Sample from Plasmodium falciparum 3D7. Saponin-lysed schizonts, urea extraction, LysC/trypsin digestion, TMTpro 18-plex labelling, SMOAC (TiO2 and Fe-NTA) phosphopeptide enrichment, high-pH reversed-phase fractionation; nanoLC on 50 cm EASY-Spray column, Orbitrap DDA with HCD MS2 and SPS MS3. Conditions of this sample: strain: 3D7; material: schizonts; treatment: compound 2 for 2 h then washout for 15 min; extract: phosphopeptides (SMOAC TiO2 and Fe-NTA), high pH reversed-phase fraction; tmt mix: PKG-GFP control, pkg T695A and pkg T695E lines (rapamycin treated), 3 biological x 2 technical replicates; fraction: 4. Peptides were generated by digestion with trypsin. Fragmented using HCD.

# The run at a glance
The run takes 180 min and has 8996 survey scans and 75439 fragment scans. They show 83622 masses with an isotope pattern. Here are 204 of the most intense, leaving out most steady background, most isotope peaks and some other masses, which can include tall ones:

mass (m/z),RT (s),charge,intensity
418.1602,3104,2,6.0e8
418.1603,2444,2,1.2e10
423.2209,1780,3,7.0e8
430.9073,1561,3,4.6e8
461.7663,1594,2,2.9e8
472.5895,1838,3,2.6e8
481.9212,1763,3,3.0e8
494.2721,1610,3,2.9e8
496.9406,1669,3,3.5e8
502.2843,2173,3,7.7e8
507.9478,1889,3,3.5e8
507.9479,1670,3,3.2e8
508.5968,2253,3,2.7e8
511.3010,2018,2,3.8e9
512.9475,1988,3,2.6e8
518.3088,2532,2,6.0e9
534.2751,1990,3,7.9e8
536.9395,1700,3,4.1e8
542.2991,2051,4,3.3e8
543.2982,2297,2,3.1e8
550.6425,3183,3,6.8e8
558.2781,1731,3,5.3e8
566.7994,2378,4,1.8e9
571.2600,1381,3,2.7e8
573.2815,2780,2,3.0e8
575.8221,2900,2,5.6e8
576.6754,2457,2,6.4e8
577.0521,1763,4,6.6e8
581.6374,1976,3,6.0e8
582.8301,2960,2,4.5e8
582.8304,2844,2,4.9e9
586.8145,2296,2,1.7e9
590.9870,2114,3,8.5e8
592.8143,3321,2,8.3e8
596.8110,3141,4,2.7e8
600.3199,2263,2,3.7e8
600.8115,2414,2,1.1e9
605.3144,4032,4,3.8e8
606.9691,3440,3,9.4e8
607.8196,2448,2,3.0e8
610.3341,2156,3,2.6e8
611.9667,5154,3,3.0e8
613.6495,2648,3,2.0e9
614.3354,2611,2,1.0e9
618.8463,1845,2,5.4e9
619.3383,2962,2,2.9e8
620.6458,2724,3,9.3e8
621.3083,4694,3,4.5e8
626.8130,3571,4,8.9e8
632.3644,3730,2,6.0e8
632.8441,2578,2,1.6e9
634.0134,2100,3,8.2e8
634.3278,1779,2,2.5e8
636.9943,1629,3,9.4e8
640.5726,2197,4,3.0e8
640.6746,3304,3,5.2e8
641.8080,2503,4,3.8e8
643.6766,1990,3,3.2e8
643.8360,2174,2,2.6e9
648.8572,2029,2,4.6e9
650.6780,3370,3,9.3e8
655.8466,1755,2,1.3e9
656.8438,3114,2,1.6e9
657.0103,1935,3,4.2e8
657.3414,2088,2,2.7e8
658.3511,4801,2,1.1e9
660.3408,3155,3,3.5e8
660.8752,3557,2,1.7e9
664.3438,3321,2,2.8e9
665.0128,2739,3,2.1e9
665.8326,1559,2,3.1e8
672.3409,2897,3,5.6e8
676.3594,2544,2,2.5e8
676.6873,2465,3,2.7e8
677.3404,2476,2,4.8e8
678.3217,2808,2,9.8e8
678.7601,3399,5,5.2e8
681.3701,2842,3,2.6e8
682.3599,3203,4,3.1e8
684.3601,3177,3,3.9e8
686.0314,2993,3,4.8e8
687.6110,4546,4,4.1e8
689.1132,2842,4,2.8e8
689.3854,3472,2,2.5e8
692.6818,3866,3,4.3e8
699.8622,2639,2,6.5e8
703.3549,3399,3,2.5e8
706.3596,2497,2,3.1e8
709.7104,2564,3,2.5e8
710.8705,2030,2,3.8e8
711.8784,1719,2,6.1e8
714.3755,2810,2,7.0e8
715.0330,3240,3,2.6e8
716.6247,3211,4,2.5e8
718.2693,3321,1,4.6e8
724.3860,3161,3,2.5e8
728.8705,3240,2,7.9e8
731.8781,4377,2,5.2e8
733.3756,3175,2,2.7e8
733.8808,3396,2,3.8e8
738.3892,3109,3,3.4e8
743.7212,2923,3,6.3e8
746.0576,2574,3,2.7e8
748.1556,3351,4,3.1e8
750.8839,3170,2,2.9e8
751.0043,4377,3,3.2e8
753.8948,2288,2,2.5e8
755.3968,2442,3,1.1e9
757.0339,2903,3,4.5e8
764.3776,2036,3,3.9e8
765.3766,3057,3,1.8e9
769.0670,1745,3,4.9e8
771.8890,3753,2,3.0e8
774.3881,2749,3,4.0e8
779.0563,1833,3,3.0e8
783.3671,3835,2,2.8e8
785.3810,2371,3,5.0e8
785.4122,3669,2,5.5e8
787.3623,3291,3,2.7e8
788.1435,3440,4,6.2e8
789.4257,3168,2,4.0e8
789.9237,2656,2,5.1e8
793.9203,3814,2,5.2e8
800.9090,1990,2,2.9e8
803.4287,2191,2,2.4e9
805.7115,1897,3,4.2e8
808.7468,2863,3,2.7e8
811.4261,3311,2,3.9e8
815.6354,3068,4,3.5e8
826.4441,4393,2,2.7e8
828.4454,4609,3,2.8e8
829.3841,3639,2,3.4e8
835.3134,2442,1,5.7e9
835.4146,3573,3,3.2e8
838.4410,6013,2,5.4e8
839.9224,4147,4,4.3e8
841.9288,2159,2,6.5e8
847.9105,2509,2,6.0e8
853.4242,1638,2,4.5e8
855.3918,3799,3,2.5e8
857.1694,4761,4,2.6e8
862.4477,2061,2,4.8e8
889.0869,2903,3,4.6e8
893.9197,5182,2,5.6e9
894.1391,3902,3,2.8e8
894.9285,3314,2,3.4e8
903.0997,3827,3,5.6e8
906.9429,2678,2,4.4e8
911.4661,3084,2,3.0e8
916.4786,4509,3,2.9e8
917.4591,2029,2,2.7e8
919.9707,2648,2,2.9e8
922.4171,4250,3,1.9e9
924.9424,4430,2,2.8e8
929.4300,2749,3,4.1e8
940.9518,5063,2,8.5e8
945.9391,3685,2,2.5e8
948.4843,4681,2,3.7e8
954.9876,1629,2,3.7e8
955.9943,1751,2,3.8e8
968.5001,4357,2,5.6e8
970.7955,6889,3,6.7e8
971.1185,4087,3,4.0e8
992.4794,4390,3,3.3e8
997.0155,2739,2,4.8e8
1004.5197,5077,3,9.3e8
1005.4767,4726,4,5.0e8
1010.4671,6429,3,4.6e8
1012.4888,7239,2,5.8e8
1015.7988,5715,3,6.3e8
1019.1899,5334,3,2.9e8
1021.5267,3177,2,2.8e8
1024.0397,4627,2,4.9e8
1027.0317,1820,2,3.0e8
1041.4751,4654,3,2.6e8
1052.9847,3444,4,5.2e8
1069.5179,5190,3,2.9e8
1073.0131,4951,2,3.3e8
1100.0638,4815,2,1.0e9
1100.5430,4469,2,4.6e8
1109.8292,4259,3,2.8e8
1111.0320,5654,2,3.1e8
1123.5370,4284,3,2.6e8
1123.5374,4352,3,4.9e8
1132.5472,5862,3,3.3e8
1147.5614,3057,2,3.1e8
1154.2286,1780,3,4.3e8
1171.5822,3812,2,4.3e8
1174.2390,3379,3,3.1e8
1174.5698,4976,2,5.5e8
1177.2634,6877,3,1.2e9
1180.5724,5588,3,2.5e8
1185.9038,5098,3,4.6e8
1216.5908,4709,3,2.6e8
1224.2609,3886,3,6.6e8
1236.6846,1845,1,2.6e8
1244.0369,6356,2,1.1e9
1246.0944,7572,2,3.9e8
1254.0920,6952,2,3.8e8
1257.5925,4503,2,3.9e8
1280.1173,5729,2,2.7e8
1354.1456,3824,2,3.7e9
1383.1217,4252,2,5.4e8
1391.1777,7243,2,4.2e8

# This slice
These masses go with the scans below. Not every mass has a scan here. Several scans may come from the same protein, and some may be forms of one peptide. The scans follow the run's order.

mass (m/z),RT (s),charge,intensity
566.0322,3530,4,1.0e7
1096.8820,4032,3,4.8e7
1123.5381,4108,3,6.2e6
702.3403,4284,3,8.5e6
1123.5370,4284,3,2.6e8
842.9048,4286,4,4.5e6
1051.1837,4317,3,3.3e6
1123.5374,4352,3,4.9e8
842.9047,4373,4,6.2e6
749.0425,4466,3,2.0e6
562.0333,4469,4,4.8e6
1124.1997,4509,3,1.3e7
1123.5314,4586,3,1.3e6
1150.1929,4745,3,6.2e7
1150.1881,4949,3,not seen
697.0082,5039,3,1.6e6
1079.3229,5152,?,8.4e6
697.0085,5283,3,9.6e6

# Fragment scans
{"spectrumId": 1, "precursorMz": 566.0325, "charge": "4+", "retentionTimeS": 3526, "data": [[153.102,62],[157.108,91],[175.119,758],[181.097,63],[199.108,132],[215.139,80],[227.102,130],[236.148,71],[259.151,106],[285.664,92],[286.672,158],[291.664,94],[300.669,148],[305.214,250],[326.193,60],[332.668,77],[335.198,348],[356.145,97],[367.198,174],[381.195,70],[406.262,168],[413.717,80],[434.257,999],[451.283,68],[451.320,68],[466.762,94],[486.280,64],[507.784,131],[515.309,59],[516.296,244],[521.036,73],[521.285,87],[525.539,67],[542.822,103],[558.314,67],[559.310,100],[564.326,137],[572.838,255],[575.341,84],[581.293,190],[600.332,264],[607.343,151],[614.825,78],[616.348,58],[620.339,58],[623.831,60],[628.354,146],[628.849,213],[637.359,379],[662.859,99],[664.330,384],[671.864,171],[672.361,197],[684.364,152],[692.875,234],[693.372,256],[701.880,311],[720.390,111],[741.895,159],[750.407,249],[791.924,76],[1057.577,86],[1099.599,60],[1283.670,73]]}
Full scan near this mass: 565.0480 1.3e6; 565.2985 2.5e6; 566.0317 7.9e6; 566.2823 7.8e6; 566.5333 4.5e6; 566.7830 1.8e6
Interpreted peaks: y1-H2O+ = 157.108, y1+ = 175.119, internal PE-CO = 199.108, internal PE = 227.102, whole tag = 305.214, internal PEE = 356.145, a1+ = 406.262, b1+ = 434.257, y7++ = 466.762, y8-NH3++ = 507.784, y8++ = 516.296, y4-NH3+ = 558.314, y9-NH3++ = 564.326, y9++ = 572.838, y4+ = 575.341, b2+ = 581.293, y10-H2O++ = 628.354, y10-NH3++ = 628.849, y10++ = 637.359, b3-H3PO4+ = 664.330, y11-H2O++ = 692.875, y11-NH3++ = 693.372, y11++ = 701.880, y12-NH3++ = 741.895, y12++ = 750.407, y13-H3PO4++ = 791.924
What it could be:
* (+304.21)-EM(+15.99)T(+79.97)PEEIVNSRPFRR (near certain, 99%)
Source protein: DNA/RNA-binding protein ALBA1 (ALBA1, Q8IAX8)

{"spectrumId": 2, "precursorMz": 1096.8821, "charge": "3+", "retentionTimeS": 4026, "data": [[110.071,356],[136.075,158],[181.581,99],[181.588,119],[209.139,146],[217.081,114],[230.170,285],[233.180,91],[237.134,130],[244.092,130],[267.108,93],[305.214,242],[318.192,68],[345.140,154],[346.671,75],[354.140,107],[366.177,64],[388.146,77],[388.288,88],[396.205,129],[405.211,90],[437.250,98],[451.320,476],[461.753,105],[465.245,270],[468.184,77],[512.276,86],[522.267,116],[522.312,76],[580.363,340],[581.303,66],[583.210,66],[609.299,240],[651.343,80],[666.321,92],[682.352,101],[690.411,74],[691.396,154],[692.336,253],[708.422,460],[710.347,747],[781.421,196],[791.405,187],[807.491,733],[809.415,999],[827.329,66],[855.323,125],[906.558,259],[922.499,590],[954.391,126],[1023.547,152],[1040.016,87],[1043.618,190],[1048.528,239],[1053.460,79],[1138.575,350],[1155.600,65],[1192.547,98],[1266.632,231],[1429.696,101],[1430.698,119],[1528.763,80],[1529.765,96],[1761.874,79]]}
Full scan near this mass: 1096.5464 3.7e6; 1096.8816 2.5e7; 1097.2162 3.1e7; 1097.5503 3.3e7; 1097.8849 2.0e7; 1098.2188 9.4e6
Interpreted peaks: Imm-H = 110.071, Imm-Y = 136.075, internal HV-CO = 209.139, internal TD = 217.081, internal HV = 237.134, internal DQ = 244.092, internal EH = 267.108, whole tag = 305.214, internal TDQ = 345.140, internal SEH = 354.140, internal EHV = 366.177, internal SGQD = 388.146, a1+ = 437.250, y1+ = 451.320, b1+ = 465.245, internal NSEH = 468.184, b2+ = 522.267, y6++ = 522.312, y2+ = 580.363, a3+ = 581.303, b3+ = 609.299, a4+ = 682.352, y3-H2O+ = 690.411, y3-NH3+ = 691.396, b4-H2O+ = 692.336, y3+ = 708.422, b4+ = 710.347, a5+ = 781.421, b5-H2O+ = 791.405, y4+ = 807.491, b5+ = 809.415, y5+ = 906.558, b6+ = 922.499, b7+ = 1023.547, y6+ = 1043.618, b8+ = 1138.575, b9+ = 1266.632, b10+ = 1429.696, b10+ isotope = 1430.698, b11+ = 1528.763, b11+ isotope = 1529.765
What it could be:
* (+304.21)-C(+57.02)GSTVITDQYVSGQDNSEHVVQEK(+304.21) (near certain, 99%)
Source protein: DNA/RNA-binding protein ALBA1 (ALBA1, Q8IAX8)

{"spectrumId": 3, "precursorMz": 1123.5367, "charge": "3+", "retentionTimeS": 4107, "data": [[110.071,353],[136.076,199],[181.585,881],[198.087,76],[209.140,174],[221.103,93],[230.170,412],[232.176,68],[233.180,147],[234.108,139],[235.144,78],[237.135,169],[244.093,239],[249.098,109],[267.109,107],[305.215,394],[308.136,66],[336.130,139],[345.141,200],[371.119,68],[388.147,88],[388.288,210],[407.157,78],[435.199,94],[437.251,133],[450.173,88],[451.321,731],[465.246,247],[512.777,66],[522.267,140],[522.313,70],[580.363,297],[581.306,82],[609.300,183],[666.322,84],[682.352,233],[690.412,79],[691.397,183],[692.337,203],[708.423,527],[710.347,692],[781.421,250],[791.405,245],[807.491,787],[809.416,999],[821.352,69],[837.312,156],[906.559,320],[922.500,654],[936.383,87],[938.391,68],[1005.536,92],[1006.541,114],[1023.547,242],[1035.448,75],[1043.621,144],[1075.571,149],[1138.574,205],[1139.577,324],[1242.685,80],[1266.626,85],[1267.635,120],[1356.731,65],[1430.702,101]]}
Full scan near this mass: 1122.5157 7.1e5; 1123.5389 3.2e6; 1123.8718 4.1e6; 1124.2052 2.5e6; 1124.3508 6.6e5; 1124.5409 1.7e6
Against scan 2, this peptide measures about 79.96 Da heavier. Shared peaks include scan 2's b9+, y1+, y2+, y3+, y4+, y5+, y6+ and y6++.
Interpreted peaks: Imm-H = 110.071, Imm-Y = 136.076, internal HV-CO = 209.140, internal HV = 237.135, internal DQ = 244.093, internal EH-H2O = 249.098, internal EH = 267.109, whole tag = 305.215, internal TDQ = 345.141, internal DQY = 407.157, a1+ = 437.251, y1+ = 451.321, b1+ = 465.246, b2+ = 522.267, y6++ = 522.313, y2+ = 580.363, a3+ = 581.306, b3+ = 609.300, a4+ = 682.352, y3-H2O+ = 690.412, y3-NH3+ = 691.397, b4-H2O+ = 692.337, y3+ = 708.423, b4+ = 710.347, a5+ = 781.421, b5-H2O+ = 791.405, y4+ = 807.491, b5+ = 809.416, y5+ = 906.559, b6+ = 922.500, b7-H2O+ = 1005.536, b7-H2O+ isotope = 1006.541, b7+ = 1023.547, y6+ = 1043.621, b8+ = 1138.574, b9+ = 1266.626, b9+ isotope = 1267.635
What it could be:
* (+304.21)-C(+57.02)GSTVITDQYVS(+79.97)GQDNSEHVVQEK(+304.21) (toss-up, 50%)
* (+304.21)-C(+57.02)GSTVITDQYVSGQDNS(+79.97)EHVVQEK(+304.21) (long shot, 30%)
* (+304.21)-C(+57.02)GSTVITDQY(+79.97)VSGQDNSEHVVQEK(+304.21) (long shot, 20%)
Source protein: DNA/RNA-binding protein ALBA1 (ALBA1, Q8IAX8)

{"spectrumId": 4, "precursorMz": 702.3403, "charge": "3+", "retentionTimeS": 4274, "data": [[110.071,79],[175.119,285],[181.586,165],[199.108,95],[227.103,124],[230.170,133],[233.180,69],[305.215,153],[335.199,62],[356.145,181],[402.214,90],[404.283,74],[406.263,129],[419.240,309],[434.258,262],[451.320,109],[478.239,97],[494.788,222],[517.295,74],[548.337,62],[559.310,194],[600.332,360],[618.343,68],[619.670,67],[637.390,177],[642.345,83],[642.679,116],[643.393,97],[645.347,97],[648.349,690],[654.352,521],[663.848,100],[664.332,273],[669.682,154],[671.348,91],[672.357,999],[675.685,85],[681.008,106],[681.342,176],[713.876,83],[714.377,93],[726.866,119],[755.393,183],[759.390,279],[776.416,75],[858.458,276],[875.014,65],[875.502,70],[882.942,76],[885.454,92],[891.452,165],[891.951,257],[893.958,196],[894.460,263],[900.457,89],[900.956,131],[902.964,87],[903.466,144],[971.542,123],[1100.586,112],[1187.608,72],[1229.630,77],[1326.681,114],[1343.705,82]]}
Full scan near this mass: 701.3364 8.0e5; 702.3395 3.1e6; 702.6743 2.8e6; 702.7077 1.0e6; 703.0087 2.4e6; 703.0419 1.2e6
Against scan 1, the neutral mass is about 156.10 Da lighter. Recurring here: that scan's b1+ and y1+. Shifted by that mass, divided by the ion's charge: scan 1's y4+ to 419.240 (y3+ here), y9++ to 494.788 (y8++ here), y10++ to 559.310 (y9++ here), y12++ to 672.357 (y11++ here).
Interpreted peaks: y1+ = 175.119, internal PE-CO = 199.108, internal PE = 227.103, whole tag = 305.215, internal PEE = 356.145, y3-NH3+ = 402.214, a1+ = 406.263, y3+ = 419.240, b1+ = 434.258, y8++ = 494.788, b2-CH4SO+ = 517.295, y9++ = 559.310, y5-NH3+ = 645.347, y11-NH3++ = 663.848, b3-H3PO4+ = 664.332, parent-H3PO4+++ = 669.682, y11++ = 672.357, parent-CH4SO+++ = 681.008, parent-CH4SO+++ isotope = 681.342, y12-H3PO4++ = 713.876, y12-H3PO4++ isotope = 714.377, y6-NH3+ = 759.390, y6+ = 776.416, y7-NH3+ = 858.458, y8-NH3+ = 971.542, y9-NH3+ = 1100.586, y10-NH3+ = 1229.630, y11-NH3+ = 1326.681, y11+ = 1343.705
What it could be:
* (+304.21)-EM(+15.99)T(+79.97)PEEIVNSRPFR (near certain, 99%)
Source protein: DNA/RNA-binding protein ALBA1 (ALBA1, Q8IAX8)

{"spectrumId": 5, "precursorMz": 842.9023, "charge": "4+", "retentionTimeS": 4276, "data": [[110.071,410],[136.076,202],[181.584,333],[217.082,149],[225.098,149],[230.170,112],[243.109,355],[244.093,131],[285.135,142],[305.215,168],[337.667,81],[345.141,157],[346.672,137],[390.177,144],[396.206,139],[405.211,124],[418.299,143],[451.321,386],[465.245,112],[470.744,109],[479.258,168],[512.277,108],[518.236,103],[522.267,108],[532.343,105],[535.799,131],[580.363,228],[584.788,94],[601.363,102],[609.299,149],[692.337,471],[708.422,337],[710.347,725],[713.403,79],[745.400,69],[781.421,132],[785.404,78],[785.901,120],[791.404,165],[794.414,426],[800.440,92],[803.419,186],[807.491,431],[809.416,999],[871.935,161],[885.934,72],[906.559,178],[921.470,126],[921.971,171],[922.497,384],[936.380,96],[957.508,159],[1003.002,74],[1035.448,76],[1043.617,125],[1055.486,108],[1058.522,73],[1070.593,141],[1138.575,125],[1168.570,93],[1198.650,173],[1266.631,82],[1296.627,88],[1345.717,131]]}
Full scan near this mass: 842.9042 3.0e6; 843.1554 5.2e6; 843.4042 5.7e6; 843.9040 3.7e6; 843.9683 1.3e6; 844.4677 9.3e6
Against scan 2, this peptide measures about 79.96 Da heavier. The peaks in common include scan 2's b8+, b9+, y1+, y2+, y3+, y4+, y5+ and y6+.
Interpreted peaks: Imm-H = 110.071, Imm-Y = 136.076, internal TD = 217.082, internal DQ = 244.093, whole tag = 305.215, internal TDQ = 345.141, y1+ = 451.321, b1+ = 465.245, b2+ = 522.267, y2+ = 580.363, b3+ = 609.299, b4-H2O+ = 692.337, y3+ = 708.422, b4+ = 710.347, a5+ = 781.421, b5-H2O+ = 791.404, y4+ = 807.491, b5+ = 809.416, y13-H3PO4++ = 871.935, y5+ = 906.559, y14-H3PO4++ = 921.470, y14-H3PO4++ isotope = 921.971, b6+ = 922.497, y15-H3PO4++ = 1003.002, y6+ = 1043.617, b8+ = 1138.575, b9+ = 1266.631
What it could be:
* (+304.21)-C(+57.02)GSTVITDQYVS(+79.97)GQDNSEHVVQEK(+304.21) (toss-up, 60%)
* (+304.21)-C(+57.02)GSTVITDQYVSGQDNS(+79.97)EHVVQEK(+304.21) (long shot, 35%)
Source protein: DNA/RNA-binding protein ALBA1 (ALBA1, Q8IAX8)

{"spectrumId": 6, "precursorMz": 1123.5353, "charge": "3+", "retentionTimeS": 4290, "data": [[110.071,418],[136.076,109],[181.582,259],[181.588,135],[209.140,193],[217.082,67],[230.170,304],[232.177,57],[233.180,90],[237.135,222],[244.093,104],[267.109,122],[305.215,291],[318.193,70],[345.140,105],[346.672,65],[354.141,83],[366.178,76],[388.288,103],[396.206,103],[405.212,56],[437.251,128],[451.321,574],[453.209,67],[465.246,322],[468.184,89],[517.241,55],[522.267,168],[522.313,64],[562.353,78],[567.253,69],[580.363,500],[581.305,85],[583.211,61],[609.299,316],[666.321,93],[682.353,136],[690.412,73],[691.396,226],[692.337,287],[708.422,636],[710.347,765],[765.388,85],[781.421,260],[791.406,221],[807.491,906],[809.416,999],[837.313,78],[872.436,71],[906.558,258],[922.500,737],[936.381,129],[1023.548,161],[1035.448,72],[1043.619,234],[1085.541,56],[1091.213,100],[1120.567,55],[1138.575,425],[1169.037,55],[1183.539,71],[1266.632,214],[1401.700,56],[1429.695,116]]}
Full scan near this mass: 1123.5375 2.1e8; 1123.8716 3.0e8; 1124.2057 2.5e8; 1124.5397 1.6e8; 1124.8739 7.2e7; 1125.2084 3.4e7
Compared with scan 2, the neutral mass is about 79.96 Da heavier. Shared peaks include that scan's b10+, y1+, y2+, y3+, y4+, y5+, y6+ and y6++.
Interpreted peaks: Imm-H = 110.071, Imm-Y = 136.076, internal HV-CO = 209.140, internal TD = 217.082, internal HV = 237.135, internal DQ = 244.093, internal EH = 267.109, whole tag = 305.215, internal TDQ = 345.140, internal SEH = 354.141, internal EHV = 366.178, a1+ = 437.251, y1+ = 451.321, internal SEHV = 453.209, b1+ = 465.246, internal NSEH = 468.184, b2+ = 522.267, y6++ = 522.313, y2-H2O+ = 562.353, y2+ = 580.363, a3+ = 581.305, b3+ = 609.299, a4+ = 682.353, y3-H2O+ = 690.412, y3-NH3+ = 691.396, b4-H2O+ = 692.337, y3+ = 708.422, b4+ = 710.347, a5+ = 781.421, b5-H2O+ = 791.406, y4+ = 807.491, b5+ = 809.416, y5+ = 906.558, b6+ = 922.500, b7+ = 1023.548, y6+ = 1043.619, b8-H2O+ = 1120.567, b8+ = 1138.575, b9+ = 1266.632, a10+ = 1401.700, b10+ = 1429.695
What it could be:
* (+304.21)-C(+57.02)GSTVITDQYVS(+79.97)GQDNSEHVVQEK(+304.21) (toss-up, 55%)
* (+304.21)-C(+57.02)GSTVITDQYVSGQDNS(+79.97)EHVVQEK(+304.21) (toss-up, 45%)
Source protein: DNA/RNA-binding protein ALBA1 (ALBA1, Q8IAX8)

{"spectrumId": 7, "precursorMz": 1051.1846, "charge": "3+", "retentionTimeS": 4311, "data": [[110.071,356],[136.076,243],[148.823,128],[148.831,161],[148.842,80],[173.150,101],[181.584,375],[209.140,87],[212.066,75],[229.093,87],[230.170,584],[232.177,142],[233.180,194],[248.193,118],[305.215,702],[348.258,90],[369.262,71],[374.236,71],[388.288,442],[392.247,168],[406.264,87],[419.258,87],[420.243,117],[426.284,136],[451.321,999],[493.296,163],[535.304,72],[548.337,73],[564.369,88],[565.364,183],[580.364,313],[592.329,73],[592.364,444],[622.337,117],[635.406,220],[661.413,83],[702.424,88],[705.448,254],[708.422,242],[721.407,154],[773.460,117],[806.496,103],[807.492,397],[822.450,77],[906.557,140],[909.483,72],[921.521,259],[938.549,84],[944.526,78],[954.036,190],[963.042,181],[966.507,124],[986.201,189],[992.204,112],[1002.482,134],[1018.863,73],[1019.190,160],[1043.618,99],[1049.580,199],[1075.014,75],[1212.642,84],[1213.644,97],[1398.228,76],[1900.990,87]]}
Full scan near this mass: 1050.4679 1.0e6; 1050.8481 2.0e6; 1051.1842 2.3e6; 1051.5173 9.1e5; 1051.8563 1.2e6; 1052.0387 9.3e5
Relative to scan 2, the neutral mass is about 137.09 Da lighter. Recurring here: scan 2's y1+, y2+, y3+, y4+, y5+ and y6+.
Interpreted peaks: Imm-H = 110.071, Imm-Y = 136.076, whole tag = 305.215, b1+ = 392.247, y1+ = 451.321, b2+ = 493.296, a3+ = 564.369, y2+ = 580.364, b3+ = 592.364, b4+ = 705.448, y3+ = 708.422, b5+ = 806.496, y4+ = 807.492, y5+ = 906.557, b6+ = 921.521, y6+ = 1043.618, b7+ = 1049.580, b8+ = 1212.642, b8+ isotope = 1213.644
What it could be:
* (+304.21)-STVITDQYVS(+79.97)GQDNSEHVVQEK(+304.21) (toss-up, 55%)
* (+304.21)-STVITDQYVSGQDNS(+79.97)EHVVQEK(+304.21) (toss-up, 40%)
Source protein: DNA/RNA-binding protein ALBA1 (ALBA1, Q8IAX8)

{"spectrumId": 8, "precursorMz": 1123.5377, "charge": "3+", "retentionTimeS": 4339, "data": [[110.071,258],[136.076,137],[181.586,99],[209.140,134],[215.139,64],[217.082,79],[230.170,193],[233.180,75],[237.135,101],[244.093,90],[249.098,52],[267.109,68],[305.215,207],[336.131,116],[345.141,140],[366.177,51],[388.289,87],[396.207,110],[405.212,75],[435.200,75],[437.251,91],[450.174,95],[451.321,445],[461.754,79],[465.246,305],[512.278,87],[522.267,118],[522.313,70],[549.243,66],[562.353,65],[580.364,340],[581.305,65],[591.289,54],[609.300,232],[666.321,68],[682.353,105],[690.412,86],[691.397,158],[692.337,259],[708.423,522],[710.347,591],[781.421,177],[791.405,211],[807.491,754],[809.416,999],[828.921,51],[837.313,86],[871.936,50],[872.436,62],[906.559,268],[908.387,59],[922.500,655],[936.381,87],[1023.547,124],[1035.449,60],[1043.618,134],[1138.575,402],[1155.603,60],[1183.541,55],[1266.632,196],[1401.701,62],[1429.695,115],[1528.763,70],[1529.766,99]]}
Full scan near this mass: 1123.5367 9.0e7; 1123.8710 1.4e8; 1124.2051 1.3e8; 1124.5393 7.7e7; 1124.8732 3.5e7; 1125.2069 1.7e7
Interpreted peaks: Imm-H = 110.071, Imm-Y = 136.076, internal HV-CO = 209.140, internal IT = 215.139, internal TD = 217.082, internal HV = 237.135, internal DQ = 244.093, internal EH-H2O = 249.098, internal EH = 267.109, whole tag = 305.215, internal TDQ = 345.141, internal EHV = 366.177, a1+ = 437.251, y1+ = 451.321, b1+ = 465.246, b2+ = 522.267, y6++ = 522.313, y2-H2O+ = 562.353, y2+ = 580.364, a3+ = 581.305, b3-H2O+ = 591.289, b3+ = 609.300, a4+ = 682.353, y3-H2O+ = 690.412, y3-NH3+ = 691.397, b4-H2O+ = 692.337, y3+ = 708.423, b4+ = 710.347, a5+ = 781.421, b5-H2O+ = 791.405, y4+ = 807.491, b5+ = 809.416, y13-H3PO4++ = 871.936, y13-H3PO4++ isotope = 872.436, y5+ = 906.559, b6+ = 922.500, b7+ = 1023.547, y6+ = 1043.618, b8+ = 1138.575, b9+ = 1266.632, a10+ = 1401.701, b10+ = 1429.695, b11+ = 1528.763, b11+ isotope = 1529.766
What it could be:
* (+304.21)-C(+57.02)GSTVITDQYVS(+79.97)GQDNSEHVVQEK(+304.21) (toss-up, 50%)
* (+304.21)-C(+57.02)GSTVITDQYVSGQDNS(+79.97)EHVVQEK(+304.21) (toss-up, 50%)
Source protein: DNA/RNA-binding protein ALBA1 (ALBA1, Q8IAX8)

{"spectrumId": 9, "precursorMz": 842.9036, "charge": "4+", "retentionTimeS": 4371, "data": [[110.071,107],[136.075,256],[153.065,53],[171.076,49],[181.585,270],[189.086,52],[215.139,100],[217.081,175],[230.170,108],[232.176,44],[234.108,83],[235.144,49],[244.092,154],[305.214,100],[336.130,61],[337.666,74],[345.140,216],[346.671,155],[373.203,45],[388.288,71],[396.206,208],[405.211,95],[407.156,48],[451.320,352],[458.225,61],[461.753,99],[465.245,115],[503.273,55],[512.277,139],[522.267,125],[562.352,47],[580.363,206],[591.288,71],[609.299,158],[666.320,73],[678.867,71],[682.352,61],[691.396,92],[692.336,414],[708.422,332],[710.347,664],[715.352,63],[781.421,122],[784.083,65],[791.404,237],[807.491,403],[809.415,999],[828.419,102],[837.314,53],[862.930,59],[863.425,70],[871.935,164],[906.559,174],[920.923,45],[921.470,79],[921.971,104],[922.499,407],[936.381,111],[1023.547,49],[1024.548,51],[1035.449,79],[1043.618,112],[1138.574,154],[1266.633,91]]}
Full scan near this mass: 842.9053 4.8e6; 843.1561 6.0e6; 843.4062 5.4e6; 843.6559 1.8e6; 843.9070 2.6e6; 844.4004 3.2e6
Against scan 2, this peptide measures about 79.96 Da heavier. Recurring here: that scan's b8+, b9+, y1+, y2+, y3+, y4+, y5+ and y6+.
Interpreted peaks: Imm-H = 110.071, Imm-Y = 136.075, internal ST-H2O = 171.076, internal ST = 189.086, internal IT = 215.139, internal TD = 217.081, internal DQ = 244.092, whole tag = 305.214, internal TDQ = 345.140, internal DQY = 407.156, y1+ = 451.320, internal ITDQ = 458.225, b1+ = 465.245, b2+ = 522.267, y2-H2O+ = 562.352, y2+ = 580.363, b3-H2O+ = 591.288, b3+ = 609.299, a4+ = 682.352, y3-NH3+ = 691.396, b4-H2O+ = 692.336, y3+ = 708.422, b4+ = 710.347, a5+ = 781.421, b5-H2O+ = 791.404, y4+ = 807.491, b5+ = 809.415, y12-H3PO4++ = 828.419, y13-H3PO4++ = 871.935, y5+ = 906.559, y13++ = 920.923, y14-H3PO4++ = 921.470, y14-H3PO4++ isotope = 921.971, b6+ = 922.499, b7+ = 1023.547, b7+ isotope = 1024.548, y6+ = 1043.618, b8+ = 1138.574, b9+ = 1266.633
What it could be:
* (+304.21)-C(+57.02)GSTVITDQYVSGQDNS(+79.97)EHVVQEK(+304.21) (very likely, 85%)
* (+304.21)-C(+57.02)GSTVITDQYVS(+79.97)GQDNSEHVVQEK(+304.21) (long shot, 10%)
Source protein: DNA/RNA-binding protein ALBA1 (ALBA1, Q8IAX8)

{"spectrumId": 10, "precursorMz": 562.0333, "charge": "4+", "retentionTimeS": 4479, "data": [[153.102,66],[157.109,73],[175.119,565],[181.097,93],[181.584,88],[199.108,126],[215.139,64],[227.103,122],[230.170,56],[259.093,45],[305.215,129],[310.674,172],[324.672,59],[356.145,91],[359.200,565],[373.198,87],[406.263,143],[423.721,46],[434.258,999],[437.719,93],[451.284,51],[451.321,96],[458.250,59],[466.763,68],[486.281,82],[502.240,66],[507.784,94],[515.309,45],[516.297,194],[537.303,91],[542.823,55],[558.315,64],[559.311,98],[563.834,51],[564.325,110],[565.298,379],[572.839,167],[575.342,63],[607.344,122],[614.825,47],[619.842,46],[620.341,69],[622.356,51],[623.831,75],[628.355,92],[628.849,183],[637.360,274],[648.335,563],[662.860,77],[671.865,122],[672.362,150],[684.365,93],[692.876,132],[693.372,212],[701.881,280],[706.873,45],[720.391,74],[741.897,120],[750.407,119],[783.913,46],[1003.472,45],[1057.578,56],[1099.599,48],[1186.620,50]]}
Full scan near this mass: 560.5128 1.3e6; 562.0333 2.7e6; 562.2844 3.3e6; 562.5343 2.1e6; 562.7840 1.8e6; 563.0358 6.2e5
Relative to scan 1, the neutral mass is about 16.00 Da lighter. The peaks in common include that scan's y1+, y4+, y7++, y8++, y9++, y10++, y11++ and y12++. Moved by the same mass: that scan's b2+ to 565.298.
Interpreted peaks: y1-H2O+ = 157.109, y1+ = 175.119, internal PE-CO = 199.108, internal PE = 227.103, internal EE = 259.093, whole tag = 305.215, internal PEE = 356.145, a1+ = 406.263, b1+ = 434.258, y7-NH3++ = 458.250, y7++ = 466.763, y8-NH3++ = 507.784, y8++ = 516.297, a2+ = 537.303, y4-NH3+ = 558.315, y9-H2O++ = 563.834, y9-NH3++ = 564.325, b2+ = 565.298, y9++ = 572.839, y4+ = 575.342, y10-H2O++ = 628.355, y10-NH3++ = 628.849, y10++ = 637.360, b3-H3PO4+ = 648.335, y11-H2O++ = 692.876, y11-NH3++ = 693.372, y11++ = 701.881, y12-NH3++ = 741.897, y12++ = 750.407, b6-H3PO4+ = 1003.472
What it could be:
* (+304.21)-EMT(+79.97)PEEIVNSRPFRR (near certain, 99%)
Source protein: DNA/RNA-binding protein ALBA1 (ALBA1, Q8IAX8)

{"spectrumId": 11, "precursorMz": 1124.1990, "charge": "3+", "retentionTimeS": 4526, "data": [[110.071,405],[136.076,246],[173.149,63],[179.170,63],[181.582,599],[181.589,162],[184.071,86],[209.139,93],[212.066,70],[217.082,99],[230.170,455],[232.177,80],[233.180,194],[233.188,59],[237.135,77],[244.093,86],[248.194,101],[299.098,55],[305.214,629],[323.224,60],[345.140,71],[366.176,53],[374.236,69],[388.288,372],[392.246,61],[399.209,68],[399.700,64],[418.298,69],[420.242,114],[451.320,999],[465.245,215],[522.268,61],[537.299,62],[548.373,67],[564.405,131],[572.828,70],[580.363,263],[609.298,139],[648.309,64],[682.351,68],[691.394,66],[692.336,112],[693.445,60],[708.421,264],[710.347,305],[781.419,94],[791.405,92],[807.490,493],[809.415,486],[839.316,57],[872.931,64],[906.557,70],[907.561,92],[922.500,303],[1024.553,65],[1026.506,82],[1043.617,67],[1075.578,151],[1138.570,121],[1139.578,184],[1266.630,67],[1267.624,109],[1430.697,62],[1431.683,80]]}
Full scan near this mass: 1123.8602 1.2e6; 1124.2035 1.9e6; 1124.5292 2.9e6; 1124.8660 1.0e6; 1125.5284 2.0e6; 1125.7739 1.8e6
Interpreted peaks: Imm-H = 110.071, Imm-Y = 136.076, internal HV-CO = 209.139, internal TD = 217.082, internal HV = 237.135, internal DQ = 244.093, whole tag = 305.214, internal TDQ = 345.140, internal EHV = 366.176, y1+ = 451.320, b1+ = 465.245, b2+ = 522.268, y2+ = 580.363, b3+ = 609.298, a4+ = 682.351, y3-NH3+ = 691.394, b4-H2O+ = 692.336, y3+ = 708.421, b4+ = 710.347, a5+ = 781.419, b5-H2O+ = 791.405, y4+ = 807.490, b5+ = 809.415, y5+ = 906.557, y5+ isotope = 907.561, b6+ = 922.500, y6+ = 1043.617, b8+ = 1138.570, b8+ isotope = 1139.578, b9+ = 1266.630, b9+ isotope = 1267.624
What it could be:
* (+304.21)-C(+57.02)GSTVITDQY(+79.97)VSGQDN(+0.98)SEHVVQEK(+304.21) picked at isotope +1 (long shot, 25%)
* (+304.21)-C(+57.02)GSTVITDQY(+79.97)VSGQ(+0.98)DNSEHVVQEK(+304.21) picked at isotope +1 (long shot, 15%)
* (+304.21)-C(+57.02)GSTVITDQYVS(+79.97)GQDNSEHVVQEK(+304.21) picked at isotope +2 (long shot, 15%)
* (+304.21)-C(+57.02)GSTVITDQYVSGQDNS(+79.97)EHVVQEK(+304.21) picked at isotope +2 (long shot, 10%)
Source protein: DNA/RNA-binding protein ALBA1 (ALBA1, Q8IAX8), if the peptide is right

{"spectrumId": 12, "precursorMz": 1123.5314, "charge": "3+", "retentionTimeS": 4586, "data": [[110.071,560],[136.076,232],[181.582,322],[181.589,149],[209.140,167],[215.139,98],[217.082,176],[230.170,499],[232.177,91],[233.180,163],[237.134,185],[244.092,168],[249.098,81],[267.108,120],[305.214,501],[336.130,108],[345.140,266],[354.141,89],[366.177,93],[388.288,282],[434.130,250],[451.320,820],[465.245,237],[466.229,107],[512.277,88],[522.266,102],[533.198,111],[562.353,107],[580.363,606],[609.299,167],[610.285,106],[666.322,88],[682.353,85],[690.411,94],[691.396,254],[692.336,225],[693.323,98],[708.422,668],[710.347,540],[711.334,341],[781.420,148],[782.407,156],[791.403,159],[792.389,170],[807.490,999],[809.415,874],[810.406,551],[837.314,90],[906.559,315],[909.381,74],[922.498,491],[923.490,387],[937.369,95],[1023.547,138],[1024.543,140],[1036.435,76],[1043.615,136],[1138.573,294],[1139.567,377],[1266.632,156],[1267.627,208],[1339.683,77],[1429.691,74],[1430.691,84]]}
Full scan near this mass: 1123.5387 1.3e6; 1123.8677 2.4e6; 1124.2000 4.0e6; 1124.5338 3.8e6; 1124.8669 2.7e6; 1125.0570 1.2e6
Interpreted peaks: Imm-H = 110.071, Imm-Y = 136.076, internal HV-CO = 209.140, internal IT = 215.139, internal TD = 217.082, internal HV = 237.134, internal DQ = 244.092, internal EH-H2O = 249.098, internal EH = 267.108, whole tag = 305.214, internal TDQ = 345.140, internal EHV = 366.177, y1+ = 451.320, b1+ = 465.245, b2+ = 522.266, y2-H2O+ = 562.353, y2+ = 580.363, b3+ = 609.299, a4+ = 682.353, y3-H2O+ = 690.411, y3-NH3+ = 691.396, b4-H2O+ = 692.336, y3+ = 708.422, b4+ = 710.347, a5+ = 781.420, b5-H2O+ = 791.403, y4+ = 807.490, b5+ = 809.415, y5+ = 906.559, b6+ = 922.498, b7+ = 1023.547, b7+ isotope = 1024.543, y6+ = 1043.615, b8+ = 1138.573, b8+ isotope = 1139.567, b9+ = 1266.632, b9+ isotope = 1267.627, b10+ = 1429.691, b10+ isotope = 1430.691
What it could be:
* (+304.21)-C(+57.02)GSTVITDQYVSGQDNS(+79.97)EHVVQEK(+304.21) (toss-up, 45%)
* (+304.21)-C(+57.02)GSTVITDQYVS(+79.97)GQDNSEHVVQEK(+304.21) (toss-up, 45%)
Source protein: DNA/RNA-binding protein ALBA1 (ALBA1, Q8IAX8)

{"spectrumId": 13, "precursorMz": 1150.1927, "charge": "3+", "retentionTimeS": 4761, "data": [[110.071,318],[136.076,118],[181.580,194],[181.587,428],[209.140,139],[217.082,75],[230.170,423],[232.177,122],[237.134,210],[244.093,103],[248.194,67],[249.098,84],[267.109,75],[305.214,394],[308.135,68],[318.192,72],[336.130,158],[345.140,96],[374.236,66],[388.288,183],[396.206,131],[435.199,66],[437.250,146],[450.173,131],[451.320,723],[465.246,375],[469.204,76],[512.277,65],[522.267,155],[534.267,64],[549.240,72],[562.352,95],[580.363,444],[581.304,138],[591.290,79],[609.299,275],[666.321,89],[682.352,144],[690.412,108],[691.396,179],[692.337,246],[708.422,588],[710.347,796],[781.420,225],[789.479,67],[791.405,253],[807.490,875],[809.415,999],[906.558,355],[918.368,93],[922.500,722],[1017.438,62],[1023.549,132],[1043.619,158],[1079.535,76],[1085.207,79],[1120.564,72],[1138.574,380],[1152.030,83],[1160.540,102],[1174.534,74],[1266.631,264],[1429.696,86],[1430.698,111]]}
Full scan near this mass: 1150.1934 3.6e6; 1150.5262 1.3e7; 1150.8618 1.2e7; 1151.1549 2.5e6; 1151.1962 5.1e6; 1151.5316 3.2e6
Against scan 9, the neutral mass is about 79.97 Da heavier. Recurring here: scan 9's b8+, b9+, y1+, y2+, y3+, y4+, y5+ and y6+.
Interpreted peaks: Imm-H = 110.071, Imm-Y = 136.076, internal HV-CO = 209.140, internal TD = 217.082, internal HV = 237.134, internal DQ = 244.093, internal EH-H2O = 249.098, internal EH = 267.109, whole tag = 305.214, internal TDQ = 345.140, a1+ = 437.250, y1+ = 451.320, b1+ = 465.246, b2+ = 522.267, y2-H2O+ = 562.352, y2+ = 580.363, a3+ = 581.304, b3-H2O+ = 591.290, b3+ = 609.299, a4+ = 682.352, y3-H2O+ = 690.412, y3-NH3+ = 691.396, b4-H2O+ = 692.337, y3+ = 708.422, b4+ = 710.347, a5+ = 781.420, y4-H2O+ = 789.479, b5-H2O+ = 791.405, y4+ = 807.490, b5+ = 809.415, y5+ = 906.558, b6+ = 922.500, b7+ = 1023.549, y6+ = 1043.619, b8-H2O+ = 1120.564, b8+ = 1138.574, b9+ = 1266.631, b10+ = 1429.696, b10+ isotope = 1430.698
What it could be:
* (+304.21)-C(+57.02)GSTVITDQYVS(+79.97)GQDNS(+79.97)EHVVQEK(+304.21) (very likely, 85%)
* (+304.21)-C(+57.02)GSTVITDQY(+79.97)VS(+79.97)GQDNSEHVVQEK(+304.21) (long shot, 5%)
* (+304.21)-C(+57.02)GSTVITDQY(+79.97)VSGQDNS(+79.97)EHVVQEK(+304.21) (long shot, 5%)
Source protein: DNA/RNA-binding protein ALBA1 (ALBA1, Q8IAX8)

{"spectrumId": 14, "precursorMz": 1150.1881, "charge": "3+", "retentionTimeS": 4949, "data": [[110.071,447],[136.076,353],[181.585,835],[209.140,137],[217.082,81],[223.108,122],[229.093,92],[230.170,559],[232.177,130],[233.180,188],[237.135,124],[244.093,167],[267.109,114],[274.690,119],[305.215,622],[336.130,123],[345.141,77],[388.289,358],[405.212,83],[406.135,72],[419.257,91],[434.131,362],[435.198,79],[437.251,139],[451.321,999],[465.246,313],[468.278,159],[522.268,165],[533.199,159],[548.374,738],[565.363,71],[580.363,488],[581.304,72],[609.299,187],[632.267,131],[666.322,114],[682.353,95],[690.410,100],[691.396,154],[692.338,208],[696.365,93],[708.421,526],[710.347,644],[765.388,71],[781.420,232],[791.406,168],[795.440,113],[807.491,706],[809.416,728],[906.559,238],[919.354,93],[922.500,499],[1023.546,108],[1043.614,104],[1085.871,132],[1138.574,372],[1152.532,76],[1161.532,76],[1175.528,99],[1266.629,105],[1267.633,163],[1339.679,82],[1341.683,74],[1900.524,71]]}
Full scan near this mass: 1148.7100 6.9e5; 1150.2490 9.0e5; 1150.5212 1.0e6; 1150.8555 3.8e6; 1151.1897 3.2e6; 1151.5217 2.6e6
Interpreted peaks: Imm-H = 110.071, Imm-Y = 136.076, internal HV-CO = 209.140, internal TD = 217.082, internal HV = 237.135, internal DQ = 244.093, internal EH = 267.109, whole tag = 305.215, internal TDQ = 345.141, a1+ = 437.251, y1+ = 451.321, b1+ = 465.246, b2+ = 522.268, y2+ = 580.363, a3+ = 581.304, b3+ = 609.299, a4+ = 682.353, y3-H2O+ = 690.410, y3-NH3+ = 691.396, b4-H2O+ = 692.338, y3+ = 708.421, b4+ = 710.347, a5+ = 781.420, b5-H2O+ = 791.406, y4+ = 807.491, b5+ = 809.416, y5+ = 906.559, b6+ = 922.500, b7+ = 1023.546, y6+ = 1043.614, b8+ = 1138.574, b9+ = 1266.629, b9+ isotope = 1267.633
What it could be:
* (+304.21)-C(+57.02)GSTVITDQYVS(+79.97)GQDNS(+79.97)EHVVQEK(+304.21) (toss-up, 45%)
* (+304.21)-C(+57.02)GSTVITDQY(+79.97)VSGQDNS(+79.97)EHVVQEK(+304.21) (long shot, 30%)
* (+304.21)-C(+57.02)GSTVITDQY(+79.97)VS(+79.97)GQDNSEHVVQEK(+304.21) (long shot, 25%)
Source protein: DNA/RNA-binding protein ALBA1 (ALBA1, Q8IAX8)

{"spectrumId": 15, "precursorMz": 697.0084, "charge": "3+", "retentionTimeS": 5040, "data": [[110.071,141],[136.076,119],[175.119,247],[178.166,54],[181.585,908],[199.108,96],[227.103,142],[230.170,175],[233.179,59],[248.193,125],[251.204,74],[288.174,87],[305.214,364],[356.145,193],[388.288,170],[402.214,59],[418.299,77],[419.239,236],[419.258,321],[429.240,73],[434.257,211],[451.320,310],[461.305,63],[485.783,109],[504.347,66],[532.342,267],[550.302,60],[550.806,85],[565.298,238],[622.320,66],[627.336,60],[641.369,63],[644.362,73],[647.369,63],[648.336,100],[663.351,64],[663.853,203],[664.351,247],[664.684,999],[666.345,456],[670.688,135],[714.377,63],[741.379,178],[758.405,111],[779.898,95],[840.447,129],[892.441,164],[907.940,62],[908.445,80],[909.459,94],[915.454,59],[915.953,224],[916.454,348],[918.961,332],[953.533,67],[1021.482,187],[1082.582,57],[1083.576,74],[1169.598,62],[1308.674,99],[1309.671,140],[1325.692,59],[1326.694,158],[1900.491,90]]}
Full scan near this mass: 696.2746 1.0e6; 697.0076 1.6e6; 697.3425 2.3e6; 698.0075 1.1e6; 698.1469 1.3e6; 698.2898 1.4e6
Compared with scan 4, the neutral mass is about 16.00 Da lighter. The peaks in common include that scan's b1+, y1+ and y3+.
Interpreted peaks: y1+ = 175.119, y4++ = 288.174, whole tag = 305.214, internal PEE = 356.145, y3-NH3+ = 402.214, y3+ = 419.239, y7-H3PO4++ = 429.240, b1+ = 434.257, y8-H3PO4++ = 485.783, y9-H3PO4++ = 550.302, b2+ = 565.298, y5-H3PO4+ = 644.362, b3-H2O+ = 648.336, y11-H3PO4++ = 663.351, parent-H3PO4+++ = 664.351, b3+ = 666.345, y6-H3PO4+ = 758.405, b5+ = 892.441, b6+ = 1021.482, y11-H3PO4+ = 1325.692
What it could be:
* (+304.21)-EMTPEEIVNS(+79.97)RPFR (near certain, 99%)
Source protein: DNA/RNA-binding protein ALBA1 (ALBA1, Q8IAX8)

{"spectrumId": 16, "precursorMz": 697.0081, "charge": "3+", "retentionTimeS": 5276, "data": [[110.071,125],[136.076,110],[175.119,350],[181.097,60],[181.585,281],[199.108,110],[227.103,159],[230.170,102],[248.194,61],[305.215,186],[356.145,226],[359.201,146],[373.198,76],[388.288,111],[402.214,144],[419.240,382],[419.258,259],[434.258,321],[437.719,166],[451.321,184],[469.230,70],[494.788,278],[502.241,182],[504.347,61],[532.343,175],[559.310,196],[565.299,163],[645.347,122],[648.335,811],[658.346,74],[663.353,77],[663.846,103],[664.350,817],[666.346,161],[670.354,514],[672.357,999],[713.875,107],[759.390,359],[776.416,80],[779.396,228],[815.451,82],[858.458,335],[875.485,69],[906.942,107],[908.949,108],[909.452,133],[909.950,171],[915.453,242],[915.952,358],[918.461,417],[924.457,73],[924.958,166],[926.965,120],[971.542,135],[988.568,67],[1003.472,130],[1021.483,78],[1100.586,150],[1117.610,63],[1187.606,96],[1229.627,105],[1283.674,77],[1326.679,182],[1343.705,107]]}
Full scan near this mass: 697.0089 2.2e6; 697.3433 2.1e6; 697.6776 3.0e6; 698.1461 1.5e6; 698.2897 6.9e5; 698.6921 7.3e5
The same precursor as scan 15, but 4 min later. A modification may sit on another residue here, which would move the fragments between the two sites. The peaks in common include that scan's b1+, b2+, y1+ and y3+.
Interpreted peaks: y1+ = 175.119, internal PE-CO = 199.108, internal PE = 227.103, whole tag = 305.215, internal PEE = 356.145, y3-NH3+ = 402.214, y3+ = 419.240, b1+ = 434.258, internal PEEI = 469.230, y8++ = 494.788, y9++ = 559.310, b2+ = 565.299, y5-NH3+ = 645.347, b3-H3PO4+ = 648.335, y11-H2O++ = 663.353, y11-NH3++ = 663.846, parent-H3PO4+++ = 664.350, y11++ = 672.357, y12-H3PO4++ = 713.875, y6-NH3+ = 759.390, y6+ = 776.416, y13-H3PO4++ = 779.396, y7-NH3+ = 858.458, y7+ = 875.485, y8-NH3+ = 971.542, y8+ = 988.568, b6-H3PO4+ = 1003.472, y9-NH3+ = 1100.586, y9+ = 1117.610, y10-NH3+ = 1229.627, y11-NH3+ = 1326.679, y11+ = 1343.705
What it could be:
* (+304.21)-EMT(+79.97)PEEIVNSRPFR (near certain, 99%)
Source protein: DNA/RNA-binding protein ALBA1 (ALBA1, Q8IAX8)

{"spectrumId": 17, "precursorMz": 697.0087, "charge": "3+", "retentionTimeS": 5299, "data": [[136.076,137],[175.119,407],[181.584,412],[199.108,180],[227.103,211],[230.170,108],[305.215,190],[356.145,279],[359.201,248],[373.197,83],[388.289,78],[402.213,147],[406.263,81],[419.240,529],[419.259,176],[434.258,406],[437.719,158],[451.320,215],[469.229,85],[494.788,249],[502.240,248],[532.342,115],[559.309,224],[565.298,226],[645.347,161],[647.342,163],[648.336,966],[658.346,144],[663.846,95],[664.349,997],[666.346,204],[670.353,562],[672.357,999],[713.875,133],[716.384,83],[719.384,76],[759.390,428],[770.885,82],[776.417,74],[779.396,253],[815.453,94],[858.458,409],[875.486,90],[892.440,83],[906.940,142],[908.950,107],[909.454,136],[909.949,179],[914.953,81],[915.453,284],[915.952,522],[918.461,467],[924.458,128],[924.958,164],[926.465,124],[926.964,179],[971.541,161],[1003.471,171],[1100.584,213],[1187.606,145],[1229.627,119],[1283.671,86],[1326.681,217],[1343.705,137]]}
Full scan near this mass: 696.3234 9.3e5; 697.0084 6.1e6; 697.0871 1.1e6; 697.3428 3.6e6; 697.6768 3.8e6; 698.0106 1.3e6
The same precursor as scan 15, but 4 min later. A modification may sit on another residue here, which would move the fragments between the two sites. Shared peaks include scan 15's b1+, b2+, y1+ and y3+.
Interpreted peaks: y1+ = 175.119, internal PE-CO = 199.108, internal PE = 227.103, whole tag = 305.215, internal PEE = 356.145, y3-NH3+ = 402.213, a1+ = 406.263, y3+ = 419.240, b1+ = 434.258, internal PEEI = 469.229, y8++ = 494.788, y9++ = 559.309, b2+ = 565.298, y5-NH3+ = 645.347, b3-H3PO4+ = 648.336, y11-NH3++ = 663.846, parent-H3PO4+++ = 664.349, y11++ = 672.357, y12-H3PO4++ = 713.875, y6-NH3+ = 759.390, y6+ = 776.417, y13-H3PO4++ = 779.396, y7-NH3+ = 858.458, y7+ = 875.486, y8-NH3+ = 971.541, b6-H3PO4+ = 1003.471, y9-NH3+ = 1100.584, y10-NH3+ = 1229.627, y11-NH3+ = 1326.681, y11+ = 1343.705
What it could be:
* (+304.21)-EMT(+79.97)PEEIVNSRPFR (near certain, 99%)
Source protein: DNA/RNA-binding protein ALBA1 (ALBA1, Q8IAX8)

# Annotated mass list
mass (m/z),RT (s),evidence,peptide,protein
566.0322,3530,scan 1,(+304.21)-EM(+15.99)T(+79.97)PEEIVNSRPFRR,ALBA1
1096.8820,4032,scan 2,(+304.21)-C(+57.02)GSTVITDQYVSGQDNSEHVVQEK(+304.21),ALBA1
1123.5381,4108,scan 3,(+304.21)-C(+57.02)GSTVITDQYVS(+79.97)GQDNSEHVVQEK(+304.21) (site uncertain),ALBA1
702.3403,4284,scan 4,(+304.21)-EM(+15.99)T(+79.97)PEEIVNSRPFR,ALBA1
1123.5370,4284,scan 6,(+304.21)-C(+57.02)GSTVITDQYVS(+79.97)GQDNSEHVVQEK(+304.21) (site uncertain),ALBA1
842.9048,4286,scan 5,(+304.21)-C(+57.02)GSTVITDQYVS(+79.97)GQDNSEHVVQEK(+304.21) (site uncertain),ALBA1
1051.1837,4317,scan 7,(+304.21)-STVITDQYVS(+79.97)GQDNSEHVVQEK(+304.21) (site uncertain),ALBA1
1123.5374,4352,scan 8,(+304.21)-C(+57.02)GSTVITDQYVS(+79.97)GQDNSEHVVQEK(+304.21) (site uncertain),ALBA1
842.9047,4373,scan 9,(+304.21)-C(+57.02)GSTVITDQYVSGQDNS(+79.97)EHVVQEK(+304.21) (site uncertain),ALBA1
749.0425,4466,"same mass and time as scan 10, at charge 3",(+304.21)-EMT(+79.97)PEEIVNSRPFRR,ALBA1
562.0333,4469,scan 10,(+304.21)-EMT(+79.97)PEEIVNSRPFRR,ALBA1
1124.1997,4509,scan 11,(+304.21)-C(+57.02)GSTVITDQY(+79.97)VSGQDN(+0.98)SEHVVQEK(+304.21) picked at isotope +1 (only a guess),"ALBA1, if the peptide is right"
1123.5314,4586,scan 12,(+304.21)-C(+57.02)GSTVITDQYVSGQDNS(+79.97)EHVVQEK(+304.21) (site uncertain),ALBA1
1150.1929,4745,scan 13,(+304.21)-C(+57.02)GSTVITDQYVS(+79.97)GQDNS(+79.97)EHVVQEK(+304.21) (site uncertain),ALBA1
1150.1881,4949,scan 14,(+304.21)-C(+57.02)GSTVITDQYVS(+79.97)GQDNS(+79.97)EHVVQEK(+304.21) (site uncertain),ALBA1
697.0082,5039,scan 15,(+304.21)-EMTPEEIVNS(+79.97)RPFR,ALBA1
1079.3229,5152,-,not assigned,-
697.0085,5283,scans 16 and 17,(+304.21)-EMT(+79.97)PEEIVNSRPFR,ALBA1

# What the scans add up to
- Scans 1, 2, 3, 4, 5, 6, 7, 8, 9, 10, 12, 13, 14, 15, 16 and 17: 4 peptides of DNA/RNA-binding protein ALBA1 (ALBA1, Q8IAX8). These scans cover residues 72-95 and 127-141 of its 248 residues. Scan 11 may belong here too.